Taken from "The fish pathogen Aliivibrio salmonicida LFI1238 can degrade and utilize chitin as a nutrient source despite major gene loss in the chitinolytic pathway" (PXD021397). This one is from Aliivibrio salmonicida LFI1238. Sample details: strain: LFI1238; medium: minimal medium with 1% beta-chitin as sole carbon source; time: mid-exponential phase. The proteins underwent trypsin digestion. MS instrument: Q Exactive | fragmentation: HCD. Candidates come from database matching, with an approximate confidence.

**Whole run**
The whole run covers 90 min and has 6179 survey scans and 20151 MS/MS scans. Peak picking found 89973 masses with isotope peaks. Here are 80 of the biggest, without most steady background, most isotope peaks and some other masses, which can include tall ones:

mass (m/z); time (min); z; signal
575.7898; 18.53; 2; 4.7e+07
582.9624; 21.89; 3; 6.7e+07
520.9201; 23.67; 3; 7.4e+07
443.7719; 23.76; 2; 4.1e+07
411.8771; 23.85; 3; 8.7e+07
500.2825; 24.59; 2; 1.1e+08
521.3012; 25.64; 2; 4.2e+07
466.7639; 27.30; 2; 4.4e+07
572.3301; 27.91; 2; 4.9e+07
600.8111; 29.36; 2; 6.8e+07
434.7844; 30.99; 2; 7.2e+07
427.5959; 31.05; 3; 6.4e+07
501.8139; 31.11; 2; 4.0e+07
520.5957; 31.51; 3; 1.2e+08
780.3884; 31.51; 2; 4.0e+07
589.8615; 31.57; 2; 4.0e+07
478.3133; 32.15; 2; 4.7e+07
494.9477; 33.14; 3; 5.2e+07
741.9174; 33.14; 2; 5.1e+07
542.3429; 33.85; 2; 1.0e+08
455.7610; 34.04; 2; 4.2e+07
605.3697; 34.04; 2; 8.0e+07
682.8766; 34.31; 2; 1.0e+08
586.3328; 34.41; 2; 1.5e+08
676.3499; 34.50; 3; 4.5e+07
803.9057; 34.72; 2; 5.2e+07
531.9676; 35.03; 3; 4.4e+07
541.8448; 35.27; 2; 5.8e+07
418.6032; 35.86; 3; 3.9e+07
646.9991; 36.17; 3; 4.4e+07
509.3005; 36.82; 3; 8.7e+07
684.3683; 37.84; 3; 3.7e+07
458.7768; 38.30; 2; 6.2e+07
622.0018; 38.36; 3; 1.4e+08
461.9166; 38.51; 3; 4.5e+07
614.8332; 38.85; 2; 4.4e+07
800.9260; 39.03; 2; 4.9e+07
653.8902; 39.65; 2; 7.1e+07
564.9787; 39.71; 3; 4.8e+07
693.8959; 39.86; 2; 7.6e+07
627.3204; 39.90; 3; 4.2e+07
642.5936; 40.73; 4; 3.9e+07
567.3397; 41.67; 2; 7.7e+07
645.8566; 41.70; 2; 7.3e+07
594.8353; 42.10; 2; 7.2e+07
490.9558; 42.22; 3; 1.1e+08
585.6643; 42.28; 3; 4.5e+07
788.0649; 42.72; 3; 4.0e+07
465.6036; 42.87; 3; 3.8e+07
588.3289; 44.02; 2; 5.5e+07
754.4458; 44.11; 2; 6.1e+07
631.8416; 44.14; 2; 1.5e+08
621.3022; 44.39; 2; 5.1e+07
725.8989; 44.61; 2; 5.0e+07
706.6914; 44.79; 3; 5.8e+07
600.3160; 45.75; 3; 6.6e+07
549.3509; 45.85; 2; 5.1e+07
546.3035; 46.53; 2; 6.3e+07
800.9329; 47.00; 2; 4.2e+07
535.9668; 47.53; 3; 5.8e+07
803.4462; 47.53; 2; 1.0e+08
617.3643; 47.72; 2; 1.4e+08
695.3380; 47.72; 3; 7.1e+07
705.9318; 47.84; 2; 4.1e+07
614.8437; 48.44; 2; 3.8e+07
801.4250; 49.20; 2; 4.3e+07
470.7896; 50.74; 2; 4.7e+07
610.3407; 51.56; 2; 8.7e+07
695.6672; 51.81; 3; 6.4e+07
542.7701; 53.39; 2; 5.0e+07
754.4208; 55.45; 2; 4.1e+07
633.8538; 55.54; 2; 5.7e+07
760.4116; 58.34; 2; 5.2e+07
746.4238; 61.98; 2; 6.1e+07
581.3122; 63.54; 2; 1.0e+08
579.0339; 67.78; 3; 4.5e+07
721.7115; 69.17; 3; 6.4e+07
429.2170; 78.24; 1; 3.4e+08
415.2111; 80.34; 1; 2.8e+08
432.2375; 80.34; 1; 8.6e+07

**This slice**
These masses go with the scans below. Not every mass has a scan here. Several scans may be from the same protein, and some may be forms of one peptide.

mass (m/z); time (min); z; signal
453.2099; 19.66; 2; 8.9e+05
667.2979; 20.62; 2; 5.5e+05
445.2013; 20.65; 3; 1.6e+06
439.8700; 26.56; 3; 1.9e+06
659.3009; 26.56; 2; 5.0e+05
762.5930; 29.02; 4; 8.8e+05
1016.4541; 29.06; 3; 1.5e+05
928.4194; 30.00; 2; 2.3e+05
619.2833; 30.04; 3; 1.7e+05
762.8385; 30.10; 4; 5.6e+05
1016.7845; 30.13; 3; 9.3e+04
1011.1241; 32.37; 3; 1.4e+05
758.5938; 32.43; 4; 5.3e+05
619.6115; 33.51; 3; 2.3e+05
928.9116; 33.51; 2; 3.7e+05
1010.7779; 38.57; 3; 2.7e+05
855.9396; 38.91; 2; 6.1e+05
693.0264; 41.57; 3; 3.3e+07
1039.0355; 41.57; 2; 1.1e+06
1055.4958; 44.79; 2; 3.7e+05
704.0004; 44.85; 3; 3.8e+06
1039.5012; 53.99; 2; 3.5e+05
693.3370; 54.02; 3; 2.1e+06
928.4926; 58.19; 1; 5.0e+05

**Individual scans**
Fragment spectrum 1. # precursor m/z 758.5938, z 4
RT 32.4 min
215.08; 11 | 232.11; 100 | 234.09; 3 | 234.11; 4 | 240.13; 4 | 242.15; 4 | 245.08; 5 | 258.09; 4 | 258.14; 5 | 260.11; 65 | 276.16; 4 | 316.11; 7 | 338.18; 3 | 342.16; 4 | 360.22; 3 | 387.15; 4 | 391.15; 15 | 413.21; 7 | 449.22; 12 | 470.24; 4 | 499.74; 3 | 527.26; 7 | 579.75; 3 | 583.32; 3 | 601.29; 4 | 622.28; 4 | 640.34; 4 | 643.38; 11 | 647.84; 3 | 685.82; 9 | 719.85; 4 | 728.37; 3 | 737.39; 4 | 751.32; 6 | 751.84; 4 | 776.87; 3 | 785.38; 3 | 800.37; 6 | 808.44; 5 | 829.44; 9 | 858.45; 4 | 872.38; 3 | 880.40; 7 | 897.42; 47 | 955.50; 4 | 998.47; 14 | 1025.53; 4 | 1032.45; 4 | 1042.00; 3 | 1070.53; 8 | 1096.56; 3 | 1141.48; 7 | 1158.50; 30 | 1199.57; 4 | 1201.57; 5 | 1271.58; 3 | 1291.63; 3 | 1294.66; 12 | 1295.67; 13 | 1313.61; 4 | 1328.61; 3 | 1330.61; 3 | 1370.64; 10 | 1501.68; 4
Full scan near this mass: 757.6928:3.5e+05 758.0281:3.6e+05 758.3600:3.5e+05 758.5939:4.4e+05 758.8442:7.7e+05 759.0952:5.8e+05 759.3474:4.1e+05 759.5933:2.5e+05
Top candidate: C(cam)VMPDTRPGIAFDENGIC(cam)TPC(cam)LNHEK, probability 90%
Assignments: a(2) 232.11, internal-GIA 242.15, internal-DE 245.08, internal-PC(cam) 258.09, y(2)-H2O 258.14, b(2) 260.11, y(2) 276.16, b(3) 391.15, y(3) 413.21, y(7)^2 449.22, internal-PDTR 470.24, y(8)^2 499.74, y(4) 527.26, y(9)^2 579.75, internal-PC(cam)LNH 622.28, y(5) 640.34, y(6) 800.37, b(16)-NH3^2 872.38, y(7)-NH3 880.40, y(7) 897.42, y(8) 998.47, y(9)-NH3 1141.48, y(9) 1158.50, y(10) 1271.58, y(11) 1328.61
Apparently also in the isolation window: AMADEALQM(ox)PTAAEIEAHVEK [z=3] - y(5) 583.32, y(9) 1025.53, y(10) 1096.56, y(12) 1294.66

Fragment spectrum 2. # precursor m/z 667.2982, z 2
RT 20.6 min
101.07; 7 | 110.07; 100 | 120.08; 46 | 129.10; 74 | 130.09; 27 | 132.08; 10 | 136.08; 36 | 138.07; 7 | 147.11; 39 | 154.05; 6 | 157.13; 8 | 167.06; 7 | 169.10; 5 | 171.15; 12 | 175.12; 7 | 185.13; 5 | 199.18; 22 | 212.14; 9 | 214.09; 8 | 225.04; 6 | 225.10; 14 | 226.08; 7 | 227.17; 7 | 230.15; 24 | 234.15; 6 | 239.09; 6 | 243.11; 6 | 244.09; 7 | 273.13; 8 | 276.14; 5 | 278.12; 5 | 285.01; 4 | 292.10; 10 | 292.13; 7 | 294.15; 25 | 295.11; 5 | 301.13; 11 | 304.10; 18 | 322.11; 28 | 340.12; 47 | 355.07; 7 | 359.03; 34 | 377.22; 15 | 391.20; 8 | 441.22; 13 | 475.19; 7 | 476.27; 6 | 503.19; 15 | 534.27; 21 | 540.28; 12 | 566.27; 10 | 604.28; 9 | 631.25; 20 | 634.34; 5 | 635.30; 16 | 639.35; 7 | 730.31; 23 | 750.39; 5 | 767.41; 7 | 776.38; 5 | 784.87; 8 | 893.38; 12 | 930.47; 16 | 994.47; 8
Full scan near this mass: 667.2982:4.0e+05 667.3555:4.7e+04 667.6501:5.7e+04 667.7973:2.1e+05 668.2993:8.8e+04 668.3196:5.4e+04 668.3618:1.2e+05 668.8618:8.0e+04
Top candidate: DSHYQVYFM(ox)K, probability 99%
Assignments: imm(Q) 101.07, imm(H) 110.07, imm(F) 120.08, y(1)-H2O 129.10, y(1)-NH3 130.09, imm(Y) 136.08, y(1) 147.11, internal-SH 225.10, y(2)-CH4SO 230.15, internal-HY-CO 273.13, y(2)-H2O 276.14, internal-YQ 292.13, y(2) 294.15, internal-FM(ox) 295.11, internal-HY 301.13, b(3)-H2O 322.11, b(3) 340.12, y(3)-CH4SO 377.22, internal-YQV 391.20, y(3) 441.22, a(4) 475.19, b(4) 503.19, y(8)-CH4SO^2 534.27, y(4)-CH4SO 540.28, y(8)^2 566.27, y(4) 604.28, b(5) 631.25, parent-CH4SO^2 635.30, y(5)-CH4SO 639.35, b(6) 730.31, y(6)-CH4SO 767.41, b(7) 893.38, y(7)-CH4SO 930.47, y(7) 994.47

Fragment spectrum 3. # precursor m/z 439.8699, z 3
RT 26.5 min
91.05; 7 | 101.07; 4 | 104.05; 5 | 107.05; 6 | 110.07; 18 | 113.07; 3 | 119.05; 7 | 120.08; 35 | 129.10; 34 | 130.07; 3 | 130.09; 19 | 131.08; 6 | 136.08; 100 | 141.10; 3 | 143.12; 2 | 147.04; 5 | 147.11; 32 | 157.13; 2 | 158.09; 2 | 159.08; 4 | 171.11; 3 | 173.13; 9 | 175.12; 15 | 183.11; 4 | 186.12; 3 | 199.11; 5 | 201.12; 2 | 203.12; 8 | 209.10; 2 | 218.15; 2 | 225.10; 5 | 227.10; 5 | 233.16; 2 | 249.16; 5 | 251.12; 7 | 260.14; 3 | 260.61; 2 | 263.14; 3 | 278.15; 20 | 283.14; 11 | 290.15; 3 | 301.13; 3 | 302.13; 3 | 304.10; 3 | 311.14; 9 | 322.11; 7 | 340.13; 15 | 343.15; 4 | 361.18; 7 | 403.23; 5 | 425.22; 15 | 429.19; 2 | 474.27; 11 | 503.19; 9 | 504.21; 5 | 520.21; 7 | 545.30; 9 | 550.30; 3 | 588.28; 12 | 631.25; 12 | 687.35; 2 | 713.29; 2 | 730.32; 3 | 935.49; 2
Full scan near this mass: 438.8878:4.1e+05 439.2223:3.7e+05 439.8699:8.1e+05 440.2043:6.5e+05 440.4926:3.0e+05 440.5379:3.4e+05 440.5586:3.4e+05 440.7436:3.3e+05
Compared with scan 2, this peptide measures about 15.99 Da lighter. Shared peaks include that scan's b(3), b(4), b(5), b(6) and y(1). Moved by the same mass: scan 2's y(2) to 278.15, y(3) to 425.22, y(4) to 588.28.
Top candidate: DSHYQVYFMK, probability 99%
Assignments: imm(Q) 101.07, imm(M) 104.05, imm(H) 110.07, imm(F) 120.08, y(1)-H2O 129.10, y(1)-NH3 130.09, imm(Y) 136.08, y(1) 147.11, internal-SH 225.10, y(2)-H2O 260.14, internal-VY 263.14, y(2) 278.15, internal-YF-CO 283.14, internal-HY 301.13, internal-YF 311.14, b(3)-H2O 322.11, b(3) 340.13, y(3) 425.22, internal-HYQ 429.19, b(4) 503.19, y(4) 588.28, b(5) 631.25, y(5) 687.35, b(6)-NH3 713.29, b(6) 730.32

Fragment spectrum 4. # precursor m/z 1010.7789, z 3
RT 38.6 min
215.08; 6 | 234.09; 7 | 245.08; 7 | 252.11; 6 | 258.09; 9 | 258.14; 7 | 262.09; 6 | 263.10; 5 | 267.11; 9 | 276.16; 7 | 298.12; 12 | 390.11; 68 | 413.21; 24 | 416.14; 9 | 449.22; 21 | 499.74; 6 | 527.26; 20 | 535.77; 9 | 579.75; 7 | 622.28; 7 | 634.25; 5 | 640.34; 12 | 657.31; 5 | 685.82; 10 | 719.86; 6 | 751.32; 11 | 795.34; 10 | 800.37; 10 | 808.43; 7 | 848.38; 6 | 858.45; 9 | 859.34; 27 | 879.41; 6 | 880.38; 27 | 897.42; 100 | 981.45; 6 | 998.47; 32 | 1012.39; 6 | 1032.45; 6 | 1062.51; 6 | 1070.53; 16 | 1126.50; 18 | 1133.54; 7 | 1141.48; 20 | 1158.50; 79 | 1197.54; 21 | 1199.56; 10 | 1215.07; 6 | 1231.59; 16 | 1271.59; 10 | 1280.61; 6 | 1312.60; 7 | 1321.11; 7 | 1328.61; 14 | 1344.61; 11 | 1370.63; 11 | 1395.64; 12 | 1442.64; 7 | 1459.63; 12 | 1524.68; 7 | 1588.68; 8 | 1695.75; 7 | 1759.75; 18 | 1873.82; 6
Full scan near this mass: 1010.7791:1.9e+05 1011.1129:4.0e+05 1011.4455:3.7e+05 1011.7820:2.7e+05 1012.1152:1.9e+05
Against scan 1, this peptide measures about 1.03 Da lighter. The peaks in common include scan 1's y(7), y(7)^2, y(8), y(8)^2, y(9), y(9)^2, y(10) and y(11). Moved by the same mass: that scan's b(3) to 390.11.
Top candidate: C(pyrocam)VM(ox)PDTRPGIAFDENGIC(cam)TPC(cam)LNHEK, probability 75%
Assignments: a(2) 215.08, internal-C(cam)T-CO 234.09, internal-DE 245.08, internal-NH 252.11, internal-PC(cam) 258.09, y(2)-H2O 258.14, internal-C(cam)T 262.09, internal-FD 263.10, internal-HE 267.11, y(2) 276.16, b(3) 390.11, y(3) 413.21, internal-DENG 416.14, y(7)^2 449.22, y(8)^2 499.74, y(4) 527.26, y(9)^2 579.75, internal-PC(cam)LNH 622.28, y(5) 640.34, internal-PC(cam)LNHE 751.32, b(7)-CH4SO 795.34, y(6) 800.37, b(7) 859.34, y(7)-H2O 879.41, b(16)^2 880.38, y(7) 897.42, y(8)-NH3 981.45, y(8) 998.47, b(10)-CH4SO 1062.51, b(10) 1126.50, b(11)-CH4SO 1133.54, y(9)-NH3 1141.48, y(9) 1158.50, b(11) 1197.54, y(21)^2 1215.07, y(10) 1271.59, b(12)-CH4SO 1280.61, y(23)-NH3^2 1312.60, y(23)^2 1321.11, y(11) 1328.61, b(12) 1344.61, b(13)-CH4SO 1395.64, y(12) 1442.64, b(13) 1459.63, b(14)-CH4SO 1524.68, b(14) 1588.68, b(16)-CH4SO 1695.75, b(16) 1759.75

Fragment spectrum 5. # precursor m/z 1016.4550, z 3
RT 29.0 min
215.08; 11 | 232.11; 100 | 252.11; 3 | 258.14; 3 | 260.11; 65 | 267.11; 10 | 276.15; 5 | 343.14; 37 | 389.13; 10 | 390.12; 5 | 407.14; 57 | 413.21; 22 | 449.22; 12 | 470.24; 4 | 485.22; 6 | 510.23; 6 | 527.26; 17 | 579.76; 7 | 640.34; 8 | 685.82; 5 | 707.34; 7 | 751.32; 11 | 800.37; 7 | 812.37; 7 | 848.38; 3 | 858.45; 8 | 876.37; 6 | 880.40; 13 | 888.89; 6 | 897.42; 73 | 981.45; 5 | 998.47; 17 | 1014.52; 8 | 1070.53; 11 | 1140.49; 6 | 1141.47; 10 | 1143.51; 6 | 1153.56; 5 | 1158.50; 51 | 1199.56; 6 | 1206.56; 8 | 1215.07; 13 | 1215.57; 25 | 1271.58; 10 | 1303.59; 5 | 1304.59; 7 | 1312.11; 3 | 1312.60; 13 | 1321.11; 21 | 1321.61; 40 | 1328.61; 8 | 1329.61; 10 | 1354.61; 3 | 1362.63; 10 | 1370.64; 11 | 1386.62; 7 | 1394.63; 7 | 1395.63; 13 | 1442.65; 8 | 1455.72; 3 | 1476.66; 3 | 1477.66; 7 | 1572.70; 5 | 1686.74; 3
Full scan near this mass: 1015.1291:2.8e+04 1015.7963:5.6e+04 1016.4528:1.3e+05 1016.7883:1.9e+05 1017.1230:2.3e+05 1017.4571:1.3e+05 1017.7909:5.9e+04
Relative to scan 1, the neutral mass is about 16.00 Da heavier. The peaks in common include that scan's y(6), y(7), y(7)^2, y(8), y(9), y(9)^2, y(10) and y(11). Shifted by that mass: that scan's b(3) to 407.14.
Top candidate: C(cam)VM(ox)PDTRPGIAFDENGIC(cam)TPC(cam)LNHEK, probability 99%
Assignments: a(2) 232.11, internal-NH 252.11, y(2)-H2O 258.14, b(2) 260.11, internal-HE 267.11, y(2) 276.15, b(3)-CH4SO 343.14, b(3)-H2O 389.13, b(3) 407.14, y(3) 413.21, y(7)^2 449.22, internal-PDTR 470.24, internal-PC(cam)LN 485.22, y(4)-NH3 510.23, y(4) 527.26, y(9)^2 579.76, y(5) 640.34, internal-PC(cam)LNHE 751.32, y(6) 800.37, b(7)-CH4SO 812.37, b(7) 876.37, y(7)-NH3 880.40, b(16)^2 888.89, y(7) 897.42, y(8)-NH3 981.45, y(8) 998.47, y(9)-H2O 1140.49, y(9)-NH3 1141.47, y(9) 1158.50, y(21)-NH3^2 1206.56, y(21)^2 1215.07, y(21)^2 iso1 1215.57, y(10) 1271.58, y(23)-H2O^2 1312.11, y(23)-NH3^2 1312.60, y(23)^2 1321.11, y(23)^2 iso1 1321.61, y(11) 1328.61, y(11) iso1 1329.61, y(24)-CH4SO^2 1362.63, y(24)^2 1394.63, y(12) 1442.65, b(13) 1476.66

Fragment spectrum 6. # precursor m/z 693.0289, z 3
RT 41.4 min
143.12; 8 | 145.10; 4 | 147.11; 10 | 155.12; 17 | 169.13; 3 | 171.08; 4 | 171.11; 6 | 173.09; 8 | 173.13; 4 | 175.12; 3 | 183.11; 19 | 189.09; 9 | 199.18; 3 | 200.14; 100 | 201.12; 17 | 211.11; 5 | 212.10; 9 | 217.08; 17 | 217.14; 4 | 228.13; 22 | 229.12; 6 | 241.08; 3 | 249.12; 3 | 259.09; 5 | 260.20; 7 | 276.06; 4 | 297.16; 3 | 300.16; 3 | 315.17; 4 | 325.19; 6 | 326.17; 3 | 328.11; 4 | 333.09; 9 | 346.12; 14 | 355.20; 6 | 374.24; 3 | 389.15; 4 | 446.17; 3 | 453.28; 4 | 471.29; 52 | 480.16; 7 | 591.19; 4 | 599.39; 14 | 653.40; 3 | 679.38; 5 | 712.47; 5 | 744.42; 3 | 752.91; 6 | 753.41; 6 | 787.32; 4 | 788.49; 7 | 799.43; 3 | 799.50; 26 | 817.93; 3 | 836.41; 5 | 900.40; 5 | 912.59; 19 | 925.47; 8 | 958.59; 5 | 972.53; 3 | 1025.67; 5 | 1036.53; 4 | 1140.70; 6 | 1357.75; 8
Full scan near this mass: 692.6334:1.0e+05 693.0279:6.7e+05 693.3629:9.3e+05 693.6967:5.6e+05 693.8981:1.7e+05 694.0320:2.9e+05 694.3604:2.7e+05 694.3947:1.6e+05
Top candidate: NISEEFGC(cam)DIISLKPNIK, probability 99%
Assignments: y(1) 147.11, internal-IS-CO 173.13, internal-IS-H2O 183.11, internal-SE-CO 189.09, a(2) 200.14, internal-IS 201.12, b(2)-NH3 211.11, internal-PN 212.10, internal-SE 217.08, b(2) 228.13, internal-DI 229.12, internal-EE-H2O 241.08, internal-EE 259.09, y(2) 260.20, internal-C(cam)D 276.06, b(3)-H2O 297.16, b(3) 315.17, internal-PNI 325.19, internal-SEE-H2O 328.11, internal-GC(cam)D 333.09, internal-SEE 346.12, y(3) 374.24, internal-C(cam)DI 389.15, internal-GC(cam)DI 446.17, y(4)-H2O 453.28, y(4) 471.29, internal-FGC(cam)D 480.16, y(5) 599.39, y(12)^2 679.38, y(6) 712.47, y(13)^2 752.91, y(13)^2 iso1 753.41, y(7) 799.50, y(8) 912.59, y(16)^2 925.47, y(9) 1025.67, y(10) 1140.70, y(12) 1357.75

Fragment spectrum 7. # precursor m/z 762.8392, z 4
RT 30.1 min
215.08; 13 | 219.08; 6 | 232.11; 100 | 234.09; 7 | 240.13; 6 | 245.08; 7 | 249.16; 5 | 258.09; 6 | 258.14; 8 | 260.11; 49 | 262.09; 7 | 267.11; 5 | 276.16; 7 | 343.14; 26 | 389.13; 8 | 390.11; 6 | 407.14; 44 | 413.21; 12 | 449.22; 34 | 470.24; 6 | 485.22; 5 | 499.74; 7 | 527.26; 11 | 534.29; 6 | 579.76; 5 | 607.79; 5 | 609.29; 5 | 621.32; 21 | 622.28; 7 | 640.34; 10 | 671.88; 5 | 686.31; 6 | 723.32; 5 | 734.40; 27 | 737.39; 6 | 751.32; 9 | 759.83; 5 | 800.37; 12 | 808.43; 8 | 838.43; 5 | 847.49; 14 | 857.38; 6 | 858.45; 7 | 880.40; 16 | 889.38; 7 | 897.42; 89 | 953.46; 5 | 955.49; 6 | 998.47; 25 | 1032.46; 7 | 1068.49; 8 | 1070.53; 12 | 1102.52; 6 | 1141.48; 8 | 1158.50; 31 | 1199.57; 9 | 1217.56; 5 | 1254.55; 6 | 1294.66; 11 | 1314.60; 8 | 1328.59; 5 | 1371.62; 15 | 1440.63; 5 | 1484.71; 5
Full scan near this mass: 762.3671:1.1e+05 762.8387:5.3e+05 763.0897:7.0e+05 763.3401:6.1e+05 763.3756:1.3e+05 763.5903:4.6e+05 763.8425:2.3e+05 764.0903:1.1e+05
Relative to scan 5, the neutral mass is about 0.98 Da heavier. Recurring here: that scan's y(4), y(5), y(6), y(7), y(7)^2, y(8), y(9) and y(9)^2. Shifted by that mass, divided by the ion's charge: scan 5's b(16)^2 to 889.38.
Top candidate: C(cam)VM(ox)PDTRPGIAFDEN(deam)GIC(cam)TPC(cam)LNHEK, probability 85%
Assignments: a(2) 232.11, internal-C(cam)T-CO 234.09, internal-DE 245.08, internal-PC(cam) 258.09, y(2)-H2O 258.14, b(2) 260.11, internal-C(cam)T 262.09, internal-HE 267.11, y(2) 276.16, b(3)-CH4SO 343.14, b(3)-H2O 389.13, b(3) 407.14, y(3) 413.21, y(7)^2 449.22, internal-PDTR 470.24, internal-PC(cam)LN 485.22, y(8)^2 499.74, y(4) 527.26, y(9)^2 579.76, b(11)^2 607.79, internal-PC(cam)LNH 622.28, y(5) 640.34, internal-PC(cam)LNHE 751.32, y(6) 800.37, y(7)-NH3 880.40, b(16)^2 889.38, y(7) 897.42, y(8) 998.47, y(9)-NH3 1141.48, y(9) 1158.50

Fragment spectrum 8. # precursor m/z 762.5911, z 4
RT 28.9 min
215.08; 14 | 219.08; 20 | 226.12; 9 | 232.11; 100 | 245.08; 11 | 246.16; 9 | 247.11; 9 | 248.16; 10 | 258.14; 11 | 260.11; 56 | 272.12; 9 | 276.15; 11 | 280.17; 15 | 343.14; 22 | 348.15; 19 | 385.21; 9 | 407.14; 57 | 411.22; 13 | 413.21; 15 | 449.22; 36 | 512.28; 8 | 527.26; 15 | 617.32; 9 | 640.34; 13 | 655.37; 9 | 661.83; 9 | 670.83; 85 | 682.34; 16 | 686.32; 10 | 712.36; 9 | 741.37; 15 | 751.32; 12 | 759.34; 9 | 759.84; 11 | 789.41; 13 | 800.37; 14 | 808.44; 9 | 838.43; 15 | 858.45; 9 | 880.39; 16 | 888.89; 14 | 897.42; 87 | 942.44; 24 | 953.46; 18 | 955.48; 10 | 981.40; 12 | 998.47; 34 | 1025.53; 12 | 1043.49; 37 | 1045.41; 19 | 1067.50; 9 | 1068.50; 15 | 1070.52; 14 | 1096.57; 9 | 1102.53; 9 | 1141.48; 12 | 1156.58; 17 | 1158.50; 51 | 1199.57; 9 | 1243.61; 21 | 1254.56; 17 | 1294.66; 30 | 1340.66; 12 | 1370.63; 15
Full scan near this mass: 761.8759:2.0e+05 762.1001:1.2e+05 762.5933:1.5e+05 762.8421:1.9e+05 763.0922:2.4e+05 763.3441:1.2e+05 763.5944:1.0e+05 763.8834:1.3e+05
The same neutral mass as scan 5, in a different charge state and at about the same time. Shared peaks include that scan's y(3), y(4), y(5), y(6), y(7), y(7)^2, y(8) and y(9).
Top candidate: C(cam)VM(ox)PDTRPGIAFDENGIC(cam)TPC(cam)LNHEK, probability 90%
Assignments: a(2) 232.11, internal-DE 245.08, y(2)-H2O 258.14, b(2) 260.11, y(2) 276.15, b(3)-CH4SO 343.14, b(3) 407.14, y(3) 413.21, y(7)^2 449.22, y(4) 527.26, y(5) 640.34, internal-PC(cam)LNHE 751.32, y(6) 800.37, b(16)^2 888.89, y(7) 897.42, y(8) 998.47, y(9)-NH3 1141.48, y(9) 1158.50, y(10)-NH3 1254.56
Apparently also in the isolation window: AM(ox)ADEALQM(ox)PTAAEIEAHVEK [z=3] - b(2) 219.08, y(4) 512.28, y(6) 712.36, y(9) 1025.53, y(10) 1096.57, y(12) 1294.66

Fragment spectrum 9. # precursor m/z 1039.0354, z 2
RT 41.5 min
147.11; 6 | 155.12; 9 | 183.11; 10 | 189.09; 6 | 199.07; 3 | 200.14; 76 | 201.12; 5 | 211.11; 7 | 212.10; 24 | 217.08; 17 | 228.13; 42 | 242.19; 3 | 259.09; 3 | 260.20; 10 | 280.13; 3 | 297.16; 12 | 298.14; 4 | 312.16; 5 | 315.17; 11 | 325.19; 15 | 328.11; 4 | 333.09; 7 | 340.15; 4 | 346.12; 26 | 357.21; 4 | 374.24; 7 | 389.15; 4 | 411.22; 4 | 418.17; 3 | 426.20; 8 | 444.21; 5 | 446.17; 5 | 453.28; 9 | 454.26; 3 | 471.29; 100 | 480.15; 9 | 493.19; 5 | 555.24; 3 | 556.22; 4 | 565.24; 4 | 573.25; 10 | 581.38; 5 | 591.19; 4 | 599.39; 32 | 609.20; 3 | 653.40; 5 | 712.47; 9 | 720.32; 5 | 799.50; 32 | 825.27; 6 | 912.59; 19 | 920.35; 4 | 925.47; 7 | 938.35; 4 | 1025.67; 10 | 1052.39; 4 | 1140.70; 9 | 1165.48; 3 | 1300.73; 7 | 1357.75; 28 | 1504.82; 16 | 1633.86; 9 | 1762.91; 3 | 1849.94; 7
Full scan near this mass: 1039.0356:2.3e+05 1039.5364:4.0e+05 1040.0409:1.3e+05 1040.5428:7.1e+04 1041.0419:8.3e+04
Same neutral mass as scan 6, at another charge and at about the same time. The peaks in common include scan 6's y(5), y(6), y(7), y(8), y(9), y(10), y(12) and y(16)^2.
Top candidate: NISEEFGC(cam)DIISLKPNIK, probability 99%
Assignments: y(1) 147.11, internal-IS-H2O 183.11, internal-SE-CO 189.09, internal-SE-H2O 199.07, a(2) 200.14, internal-IS 201.12, b(2)-NH3 211.11, internal-PN 212.10, internal-SE 217.08, b(2) 228.13, y(2)-H2O 242.19, internal-EE 259.09, y(2) 260.20, b(3)-H2O 297.16, b(3)-NH3 298.14, b(3) 315.17, internal-PNI 325.19, internal-SEE-H2O 328.11, internal-GC(cam)D 333.09, internal-SEE 346.12, y(3)-NH3 357.21, y(3) 374.24, internal-C(cam)DI 389.15, b(4)-H2O 426.20, b(4) 444.21, internal-GC(cam)DI 446.17, y(4)-H2O 453.28, y(4)-NH3 454.26, y(4) 471.29, internal-FGC(cam)D 480.15, internal-SEEF 493.19, b(5)-H2O 555.24, b(5)-NH3 556.22, b(5) 573.25, y(5) 599.39, y(6) 712.47, b(6) 720.32, y(7) 799.50, y(8) 912.59, b(8)-NH3 920.35, y(16)^2 925.47, y(9) 1025.67, b(9) 1052.39, y(10) 1140.70, b(10) 1165.48, y(11) 1300.73, y(12) 1357.75, y(13) 1504.82, y(14) 1633.86, y(15) 1762.91, y(16) 1849.94

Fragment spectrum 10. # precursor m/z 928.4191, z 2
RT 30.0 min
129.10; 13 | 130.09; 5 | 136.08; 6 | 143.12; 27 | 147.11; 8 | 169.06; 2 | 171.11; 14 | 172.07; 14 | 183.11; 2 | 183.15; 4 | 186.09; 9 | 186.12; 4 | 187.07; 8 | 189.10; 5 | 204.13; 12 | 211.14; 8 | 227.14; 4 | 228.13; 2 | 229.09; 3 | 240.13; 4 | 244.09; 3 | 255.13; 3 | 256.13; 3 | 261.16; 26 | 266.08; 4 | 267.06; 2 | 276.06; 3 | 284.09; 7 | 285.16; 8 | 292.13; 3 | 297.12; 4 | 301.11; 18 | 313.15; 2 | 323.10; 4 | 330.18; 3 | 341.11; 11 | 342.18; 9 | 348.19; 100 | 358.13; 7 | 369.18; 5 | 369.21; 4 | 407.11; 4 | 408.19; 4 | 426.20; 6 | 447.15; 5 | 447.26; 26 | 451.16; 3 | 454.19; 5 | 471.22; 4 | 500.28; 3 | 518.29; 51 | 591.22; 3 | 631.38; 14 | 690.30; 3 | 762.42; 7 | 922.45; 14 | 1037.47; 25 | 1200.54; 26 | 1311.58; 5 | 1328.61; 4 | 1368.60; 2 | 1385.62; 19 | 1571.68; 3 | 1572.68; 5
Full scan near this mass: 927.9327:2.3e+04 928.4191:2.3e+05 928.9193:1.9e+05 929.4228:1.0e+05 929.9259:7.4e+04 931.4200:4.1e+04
Top candidate: GINGEGQYDC(cam)MIAVSGGK, probability 99%
Assignments: y(1)-H2O 129.10, y(1)-NH3 130.09, imm(Y) 136.08, a(2) 143.12, y(1) 147.11, internal-GE-H2O 169.06, b(2) 171.11, internal-NG 172.07, internal-GQ 186.09, y(2)-H2O 186.12, internal-GE 187.07, y(2) 204.13, internal-IN 228.13, internal-GEG 244.09, y(3) 261.16, internal-DC(cam) 276.06, b(3) 285.16, internal-QY 292.13, internal-NGE 301.11, y(4)-H2O 330.18, b(4) 342.18, y(4) 348.19, internal-NGEG 358.13, internal-DC(cam)M 407.11, y(5) 447.26, b(5)-NH3 454.19, b(5) 471.22, y(6)-H2O 500.28, y(6) 518.29, y(7) 631.38, y(8) 762.42, y(9) 922.45, y(10) 1037.47, y(11) 1200.54, y(12)-NH3 1311.58, y(12) 1328.61, y(13)-NH3 1368.60, y(13) 1385.62, y(15) 1571.68, y(15) iso1 1572.68

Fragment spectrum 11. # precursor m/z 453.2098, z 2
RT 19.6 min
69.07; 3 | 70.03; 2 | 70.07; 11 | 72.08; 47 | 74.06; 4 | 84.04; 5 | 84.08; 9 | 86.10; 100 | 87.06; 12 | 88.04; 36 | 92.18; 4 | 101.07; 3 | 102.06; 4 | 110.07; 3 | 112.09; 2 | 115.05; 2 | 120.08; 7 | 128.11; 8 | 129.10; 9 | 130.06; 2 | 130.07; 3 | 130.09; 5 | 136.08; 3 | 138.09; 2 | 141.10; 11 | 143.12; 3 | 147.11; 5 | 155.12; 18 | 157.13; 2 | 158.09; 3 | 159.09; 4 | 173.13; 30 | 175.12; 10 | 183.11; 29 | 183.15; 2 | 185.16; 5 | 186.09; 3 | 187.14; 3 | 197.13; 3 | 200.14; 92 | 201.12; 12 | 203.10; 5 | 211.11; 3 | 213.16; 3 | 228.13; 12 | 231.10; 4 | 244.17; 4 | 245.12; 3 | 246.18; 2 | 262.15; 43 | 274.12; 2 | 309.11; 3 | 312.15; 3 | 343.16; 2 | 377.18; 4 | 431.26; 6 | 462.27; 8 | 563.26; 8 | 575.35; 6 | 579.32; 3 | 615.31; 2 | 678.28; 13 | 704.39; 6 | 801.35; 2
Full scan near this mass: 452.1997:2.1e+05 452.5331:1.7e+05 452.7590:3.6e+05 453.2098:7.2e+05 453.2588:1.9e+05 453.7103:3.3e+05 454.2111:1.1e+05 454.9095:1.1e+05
Top candidate: NIDWDSR, probability 99%
Assignments: imm(L/I) 86.10, a(1) 87.06, imm(D) 88.04, imm(R-NH3) 112.09, y(1)-NH3 158.09, imm(W) 159.09, y(1) 175.12, a(2) 200.14, b(2)-NH3 211.11, b(2) 228.13, y(2)-NH3 245.12, y(2) 262.15, b(3) 343.16, y(3) 377.18, y(4) 563.26, y(5) 678.28

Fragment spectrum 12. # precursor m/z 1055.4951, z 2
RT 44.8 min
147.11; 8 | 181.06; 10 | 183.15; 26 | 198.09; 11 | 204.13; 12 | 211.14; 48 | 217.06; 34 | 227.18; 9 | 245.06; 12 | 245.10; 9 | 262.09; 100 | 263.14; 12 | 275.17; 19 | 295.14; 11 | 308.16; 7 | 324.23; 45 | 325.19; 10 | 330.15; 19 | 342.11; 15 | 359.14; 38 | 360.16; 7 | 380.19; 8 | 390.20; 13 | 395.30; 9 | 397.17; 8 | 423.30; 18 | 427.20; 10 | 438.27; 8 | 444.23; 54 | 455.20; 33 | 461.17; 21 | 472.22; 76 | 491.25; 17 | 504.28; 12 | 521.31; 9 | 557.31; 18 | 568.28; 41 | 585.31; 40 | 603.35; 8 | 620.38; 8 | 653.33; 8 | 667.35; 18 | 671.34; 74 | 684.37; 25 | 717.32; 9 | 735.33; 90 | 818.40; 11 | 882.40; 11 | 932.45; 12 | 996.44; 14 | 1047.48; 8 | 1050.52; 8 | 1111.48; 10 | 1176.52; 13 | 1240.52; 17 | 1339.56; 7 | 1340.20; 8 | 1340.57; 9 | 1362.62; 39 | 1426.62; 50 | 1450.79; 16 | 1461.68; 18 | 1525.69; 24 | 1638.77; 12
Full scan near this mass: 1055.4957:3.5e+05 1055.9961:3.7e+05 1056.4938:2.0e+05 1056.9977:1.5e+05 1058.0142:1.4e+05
Top candidate: M(ox)NPLLVSVEDNFPM(ox)TDAGK, probability 98%
Assignments: y(1) 147.11, internal-PL-CO 183.15, b(2)-CH4SO 198.09, y(2) 204.13, internal-PL 211.14, internal-LL 227.18, b(2)-NH3 245.06, internal-PM(ox) 245.10, b(2) 262.09, y(3) 275.17, b(3)-CH4SO 295.14, internal-PLL 324.23, internal-NPL 325.19, b(3)-NH3 342.11, b(3) 359.14, y(4) 390.20, internal-PLLV 423.30, internal-NPLL 438.27, a(4) 444.23, b(4)-NH3 455.20, internal-PM(ox)TD 461.17, b(4) 472.22, y(5) 491.25, b(5)-CH4SO 521.31, a(5) 557.31, b(5)-NH3 568.28, b(5) 585.31, b(6)-CH4SO 620.38, b(6)-NH3 667.35, y(7)-CH4SO 671.34, b(6) 684.37, y(7)-H2O 717.32, y(7) 735.33, y(8)-CH4SO 818.40, y(8) 882.40, y(9)-CH4SO 932.45, y(9) 996.44, y(10)-CH4SO 1047.48, y(10) 1111.48, y(11)-CH4SO 1176.52, y(11) 1240.52, y(13)-CH4SO 1362.62, y(13) 1426.62, y(14)-CH4SO 1461.68, y(14) 1525.69, y(15) 1638.77

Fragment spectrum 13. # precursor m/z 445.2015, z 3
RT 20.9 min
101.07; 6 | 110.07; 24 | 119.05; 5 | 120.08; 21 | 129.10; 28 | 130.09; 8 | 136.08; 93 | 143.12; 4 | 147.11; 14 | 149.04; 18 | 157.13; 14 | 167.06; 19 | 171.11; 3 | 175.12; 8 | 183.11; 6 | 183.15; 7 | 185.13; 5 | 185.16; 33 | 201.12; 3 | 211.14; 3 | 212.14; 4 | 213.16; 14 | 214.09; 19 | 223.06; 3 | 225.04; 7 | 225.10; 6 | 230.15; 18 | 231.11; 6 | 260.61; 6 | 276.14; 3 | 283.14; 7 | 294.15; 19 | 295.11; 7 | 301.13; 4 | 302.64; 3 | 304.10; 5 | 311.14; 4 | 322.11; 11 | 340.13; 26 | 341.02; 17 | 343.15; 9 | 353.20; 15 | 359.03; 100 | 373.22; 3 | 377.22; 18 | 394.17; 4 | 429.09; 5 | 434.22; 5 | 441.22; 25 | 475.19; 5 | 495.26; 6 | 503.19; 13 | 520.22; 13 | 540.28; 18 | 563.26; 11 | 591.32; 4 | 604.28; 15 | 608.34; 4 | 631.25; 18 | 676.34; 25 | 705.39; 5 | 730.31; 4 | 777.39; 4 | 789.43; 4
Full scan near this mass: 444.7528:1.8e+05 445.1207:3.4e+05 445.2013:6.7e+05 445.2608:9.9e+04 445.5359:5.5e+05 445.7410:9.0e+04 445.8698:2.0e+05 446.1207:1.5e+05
Same neutral mass as scan 2, at another charge and at about the same time. The peaks in common include that scan's b(3), b(4), b(5), b(6), y(1), y(2), y(3) and y(4).
Top candidate: DSHYQVYFM(ox)K, probability 99%
Assignments: imm(Q) 101.07, imm(H) 110.07, imm(F) 120.08, y(1)-H2O 129.10, y(1)-NH3 130.09, imm(Y) 136.08, y(1) 147.11, y(2)-CH4SO 230.15, y(2)-H2O 276.14, y(2) 294.15, y(4)^2 302.64, b(3)-H2O 322.11, b(3) 340.13, y(3)-CH4SO 377.22, y(3) 441.22, a(4) 475.19, b(4) 503.19, y(4)-CH4SO 540.28, y(4) 604.28, b(5) 631.25, b(6) 730.31

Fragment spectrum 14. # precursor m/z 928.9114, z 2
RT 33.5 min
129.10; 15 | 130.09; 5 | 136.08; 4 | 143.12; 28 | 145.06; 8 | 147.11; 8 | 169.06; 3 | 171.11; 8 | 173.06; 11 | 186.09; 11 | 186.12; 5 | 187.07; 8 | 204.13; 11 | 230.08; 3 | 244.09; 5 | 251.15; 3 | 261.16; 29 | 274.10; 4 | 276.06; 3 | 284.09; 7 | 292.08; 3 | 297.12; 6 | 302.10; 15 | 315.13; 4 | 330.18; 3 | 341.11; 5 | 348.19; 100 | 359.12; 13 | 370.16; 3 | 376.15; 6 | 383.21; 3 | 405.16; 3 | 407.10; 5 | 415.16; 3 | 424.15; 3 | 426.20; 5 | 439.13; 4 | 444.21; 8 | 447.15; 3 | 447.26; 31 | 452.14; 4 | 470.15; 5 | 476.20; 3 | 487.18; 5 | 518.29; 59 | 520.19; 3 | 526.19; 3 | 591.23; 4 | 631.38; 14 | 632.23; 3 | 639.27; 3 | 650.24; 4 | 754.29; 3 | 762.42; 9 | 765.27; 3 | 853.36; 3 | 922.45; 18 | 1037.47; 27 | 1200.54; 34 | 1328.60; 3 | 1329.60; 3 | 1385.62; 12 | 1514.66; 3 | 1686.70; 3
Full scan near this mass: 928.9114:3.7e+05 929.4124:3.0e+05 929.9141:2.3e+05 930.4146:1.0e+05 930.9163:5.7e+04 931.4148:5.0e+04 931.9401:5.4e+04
Against scan 10, this peptide measures about 0.98 Da heavier. The peaks in common include scan 10's y(6), y(7), y(8), y(9), y(10), y(11), y(12) and y(13).
Top candidate: GIN(deam)GEGQYDC(cam)MIAVSGGK, probability 98%
Assignments: y(1)-H2O 129.10, y(1)-NH3 130.09, imm(Y) 136.08, a(2) 143.12, internal-SG 145.06, y(1) 147.11, internal-GE-H2O 169.06, b(2) 171.11, internal-N(deam)G 173.06, internal-GQ 186.09, y(2)-H2O 186.12, internal-GE 187.07, y(2) 204.13, internal-GEG 244.09, y(3) 261.16, internal-DC(cam) 276.06, internal-N(deam)GE-H2O 284.09, internal-C(cam)M 292.08, internal-EGQ-H2O 297.12, internal-N(deam)GE 302.10, internal-EGQ 315.13, y(4)-H2O 330.18, y(4) 348.19, internal-N(deam)GEG 359.12, internal-C(cam)MI 405.16, internal-DC(cam)M 407.10, internal-YDC(cam) 439.13, y(5) 447.26, internal-C(cam)MIA 476.20, y(6) 518.29, internal-DC(cam)MI 520.19, y(7) 631.38, b(7)-H2O 639.27, y(8) 762.42, y(9) 922.45, y(10) 1037.47, y(11) 1200.54, y(12) 1328.60, y(12) iso1 1329.60, y(13) 1385.62, y(14) 1514.66, y(16) 1686.70

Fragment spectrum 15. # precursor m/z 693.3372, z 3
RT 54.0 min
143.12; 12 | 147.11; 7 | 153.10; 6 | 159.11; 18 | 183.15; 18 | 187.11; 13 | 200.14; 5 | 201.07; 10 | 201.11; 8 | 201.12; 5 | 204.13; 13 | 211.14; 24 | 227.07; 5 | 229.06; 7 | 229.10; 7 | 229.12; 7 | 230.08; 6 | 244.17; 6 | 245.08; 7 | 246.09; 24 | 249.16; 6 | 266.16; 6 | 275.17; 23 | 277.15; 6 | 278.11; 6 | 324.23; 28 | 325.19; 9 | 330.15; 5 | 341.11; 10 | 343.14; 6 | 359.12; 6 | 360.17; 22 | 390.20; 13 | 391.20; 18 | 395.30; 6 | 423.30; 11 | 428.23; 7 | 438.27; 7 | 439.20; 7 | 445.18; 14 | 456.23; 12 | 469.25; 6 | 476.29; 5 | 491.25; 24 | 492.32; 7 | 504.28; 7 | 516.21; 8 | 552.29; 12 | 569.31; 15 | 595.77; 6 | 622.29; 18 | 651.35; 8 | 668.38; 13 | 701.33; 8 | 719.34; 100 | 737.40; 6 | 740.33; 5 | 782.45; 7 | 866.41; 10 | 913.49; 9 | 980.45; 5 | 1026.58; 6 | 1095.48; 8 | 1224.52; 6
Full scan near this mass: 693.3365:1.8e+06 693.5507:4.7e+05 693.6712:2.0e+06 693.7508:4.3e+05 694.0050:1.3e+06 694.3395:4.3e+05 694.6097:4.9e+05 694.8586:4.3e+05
Relative to scan 12, the neutral mass is about 31.99 Da lighter. Shared peaks include that scan's y(1), y(2), y(3), y(4) and y(5).
Top candidate: MNPLLVSVEDNFPMTDAGK, probability 99%
Assignments: y(1) 147.11, internal-PL-CO 183.15, y(2)-NH3 187.11, internal-PM-CO 201.11, internal-VE-CO 201.12, y(2) 204.13, internal-PL 211.14, internal-ED-H2O 227.07, b(2)-NH3 229.06, internal-PM 229.10, internal-VE 229.12, internal-DN 230.08, internal-ED 245.08, b(2) 246.09, y(3) 275.17, internal-PLL 324.23, internal-NPL 325.19, internal-PMT 330.15, internal-EDN-H2O 341.11, b(3) 343.14, internal-EDN 359.12, y(7)^2 360.17, y(4) 390.20, internal-PLLV 423.30, a(4) 428.23, internal-NPLL 438.27, b(4)-NH3 439.20, internal-PMTD 445.18, b(4) 456.23, y(5) 491.25, internal-PMTDA 516.21, b(5)-NH3 552.29, b(5) 569.31, y(6) 622.29, b(6)-NH3 651.35, b(6) 668.38, y(7)-H2O 701.33, y(7) 719.34, b(7)-H2O 737.40, y(8) 866.41, y(9) 980.45, y(10) 1095.48, y(11) 1224.52

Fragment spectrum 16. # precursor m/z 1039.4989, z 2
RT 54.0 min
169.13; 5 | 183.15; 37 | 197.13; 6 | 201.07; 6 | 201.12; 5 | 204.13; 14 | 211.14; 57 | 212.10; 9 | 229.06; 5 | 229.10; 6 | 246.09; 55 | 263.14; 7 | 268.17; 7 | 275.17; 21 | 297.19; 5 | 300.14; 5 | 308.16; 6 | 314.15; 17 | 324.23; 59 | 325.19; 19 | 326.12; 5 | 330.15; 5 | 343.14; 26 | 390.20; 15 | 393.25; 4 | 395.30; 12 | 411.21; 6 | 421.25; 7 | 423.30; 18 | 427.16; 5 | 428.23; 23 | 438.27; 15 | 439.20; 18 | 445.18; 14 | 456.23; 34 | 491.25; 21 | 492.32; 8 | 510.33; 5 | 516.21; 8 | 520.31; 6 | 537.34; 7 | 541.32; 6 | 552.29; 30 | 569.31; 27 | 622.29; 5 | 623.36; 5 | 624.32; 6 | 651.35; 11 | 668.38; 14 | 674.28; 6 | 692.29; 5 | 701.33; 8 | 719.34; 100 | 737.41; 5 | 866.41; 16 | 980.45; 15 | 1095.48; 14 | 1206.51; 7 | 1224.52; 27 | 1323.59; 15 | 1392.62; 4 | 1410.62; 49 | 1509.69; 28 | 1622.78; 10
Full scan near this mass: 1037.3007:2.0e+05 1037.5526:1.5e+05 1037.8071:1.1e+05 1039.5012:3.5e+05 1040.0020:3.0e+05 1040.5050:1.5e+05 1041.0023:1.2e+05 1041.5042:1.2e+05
The same neutral mass as scan 15, at another charge and at about the same time. Shared peaks include scan 15's y(4), y(5), y(6), y(7), y(8), y(9), y(10) and y(11).
Top candidate: MNPLLVSVEDNFPMTDAGK, probability 99%
Assignments: internal-PL-CO 183.15, y(2) 204.13, internal-PL 211.14, internal-NP 212.10, b(2)-NH3 229.06, internal-PM 229.10, b(2) 246.09, y(3) 275.17, internal-PLL 324.23, internal-NPL 325.19, b(3)-NH3 326.12, internal-PMT 330.15, b(3) 343.14, y(4) 390.20, internal-PLLV 423.30, a(4) 428.23, internal-NPLL 438.27, b(4)-NH3 439.20, internal-PMTD 445.18, b(4) 456.23, y(5) 491.25, internal-PLLVS 510.33, internal-PMTDA 516.21, a(5) 541.32, b(5)-NH3 552.29, b(5) 569.31, y(6) 622.29, b(6)-NH3 651.35, b(6) 668.38, y(7)-H2O 701.33, y(7) 719.34, b(7)-H2O 737.41, y(8) 866.41, y(9) 980.45, y(10) 1095.48, y(11)-H2O 1206.51, y(11) 1224.52, y(12) 1323.59, y(13)-H2O 1392.62, y(13) 1410.62, y(14) 1509.69, y(15) 1622.78

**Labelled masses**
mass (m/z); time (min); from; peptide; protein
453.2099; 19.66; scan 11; NIDWDSR; Putative outer membrane protein (B6EPC2)
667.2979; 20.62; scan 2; DSHYQVYFM(ox)K; Putative outer membrane protein (B6EPC2)
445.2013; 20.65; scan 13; DSHYQVYFM(ox)K; Putative outer membrane protein (B6EPC2)
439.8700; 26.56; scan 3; DSHYQVYFMK; Putative outer membrane protein (B6EPC2)
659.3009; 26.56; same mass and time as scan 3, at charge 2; DSHYQVYFMK; Putative outer membrane protein (B6EPC2)
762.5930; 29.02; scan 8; C(cam)VM(ox)PDTRPGIAFDENGIC(cam)TPC(cam)LNHEK; Putative outer membrane protein (B6EPC2)
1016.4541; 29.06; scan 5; C(cam)VM(ox)PDTRPGIAFDENGIC(cam)TPC(cam)LNHEK; Putative outer membrane protein (B6EPC2)
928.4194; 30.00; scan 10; GINGEGQYDC(cam)MIAVSGGK; Putative outer membrane protein (B6EPC2)
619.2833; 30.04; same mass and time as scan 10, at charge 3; GINGEGQYDC(cam)MIAVSGGK; Putative outer membrane protein (B6EPC2)
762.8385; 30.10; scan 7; C(cam)VM(ox)PDTRPGIAFDEN(deam)GIC(cam)TPC(cam)LNHEK; Putative outer membrane protein (B6EPC2)
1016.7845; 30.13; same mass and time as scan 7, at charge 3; C(cam)VM(ox)PDTRPGIAFDEN(deam)GIC(cam)TPC(cam)LNHEK; Putative outer membrane protein (B6EPC2)
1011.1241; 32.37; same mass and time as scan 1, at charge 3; C(cam)VMPDTRPGIAFDENGIC(cam)TPC(cam)LNHEK; Putative outer membrane protein (B6EPC2)
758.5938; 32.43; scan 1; C(cam)VMPDTRPGIAFDENGIC(cam)TPC(cam)LNHEK; Putative outer membrane protein (B6EPC2)
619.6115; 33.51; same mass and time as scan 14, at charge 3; GIN(deam)GEGQYDC(cam)MIAVSGGK; Putative outer membrane protein (B6EPC2)
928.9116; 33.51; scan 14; GIN(deam)GEGQYDC(cam)MIAVSGGK; Putative outer membrane protein (B6EPC2)
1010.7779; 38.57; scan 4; C(pyrocam)VM(ox)PDTRPGIAFDENGIC(cam)TPC(cam)LNHEK (uncertain); Putative outer membrane protein (B6EPC2), if the peptide is right
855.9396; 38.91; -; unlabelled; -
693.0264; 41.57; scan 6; NISEEFGC(cam)DIISLKPNIK; Putative outer membrane protein (B6EPC2)
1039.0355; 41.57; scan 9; NISEEFGC(cam)DIISLKPNIK; Putative outer membrane protein (B6EPC2)
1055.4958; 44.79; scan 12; M(ox)NPLLVSVEDNFPM(ox)TDAGK; Putative outer membrane protein (B6EPC2)
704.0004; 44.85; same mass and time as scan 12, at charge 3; M(ox)NPLLVSVEDNFPM(ox)TDAGK; Putative outer membrane protein (B6EPC2)
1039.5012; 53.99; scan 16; MNPLLVSVEDNFPMTDAGK; Putative outer membrane protein (B6EPC2)
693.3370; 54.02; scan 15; MNPLLVSVEDNFPMTDAGK; Putative outer membrane protein (B6EPC2)
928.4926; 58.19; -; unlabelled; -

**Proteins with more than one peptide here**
- Scans 1, 2, 3, 5, 6, 7, 8, 9, 10, 11, 12, 13, 14, 15 and 16: 6 peptides of Putative outer membrane protein (VSAL_I0165, B6EPC2). These scans cover residues 7-32, 35-41, 54-81, 86-104 and 109-126 of its 367 residues. Scan 4 may belong here too.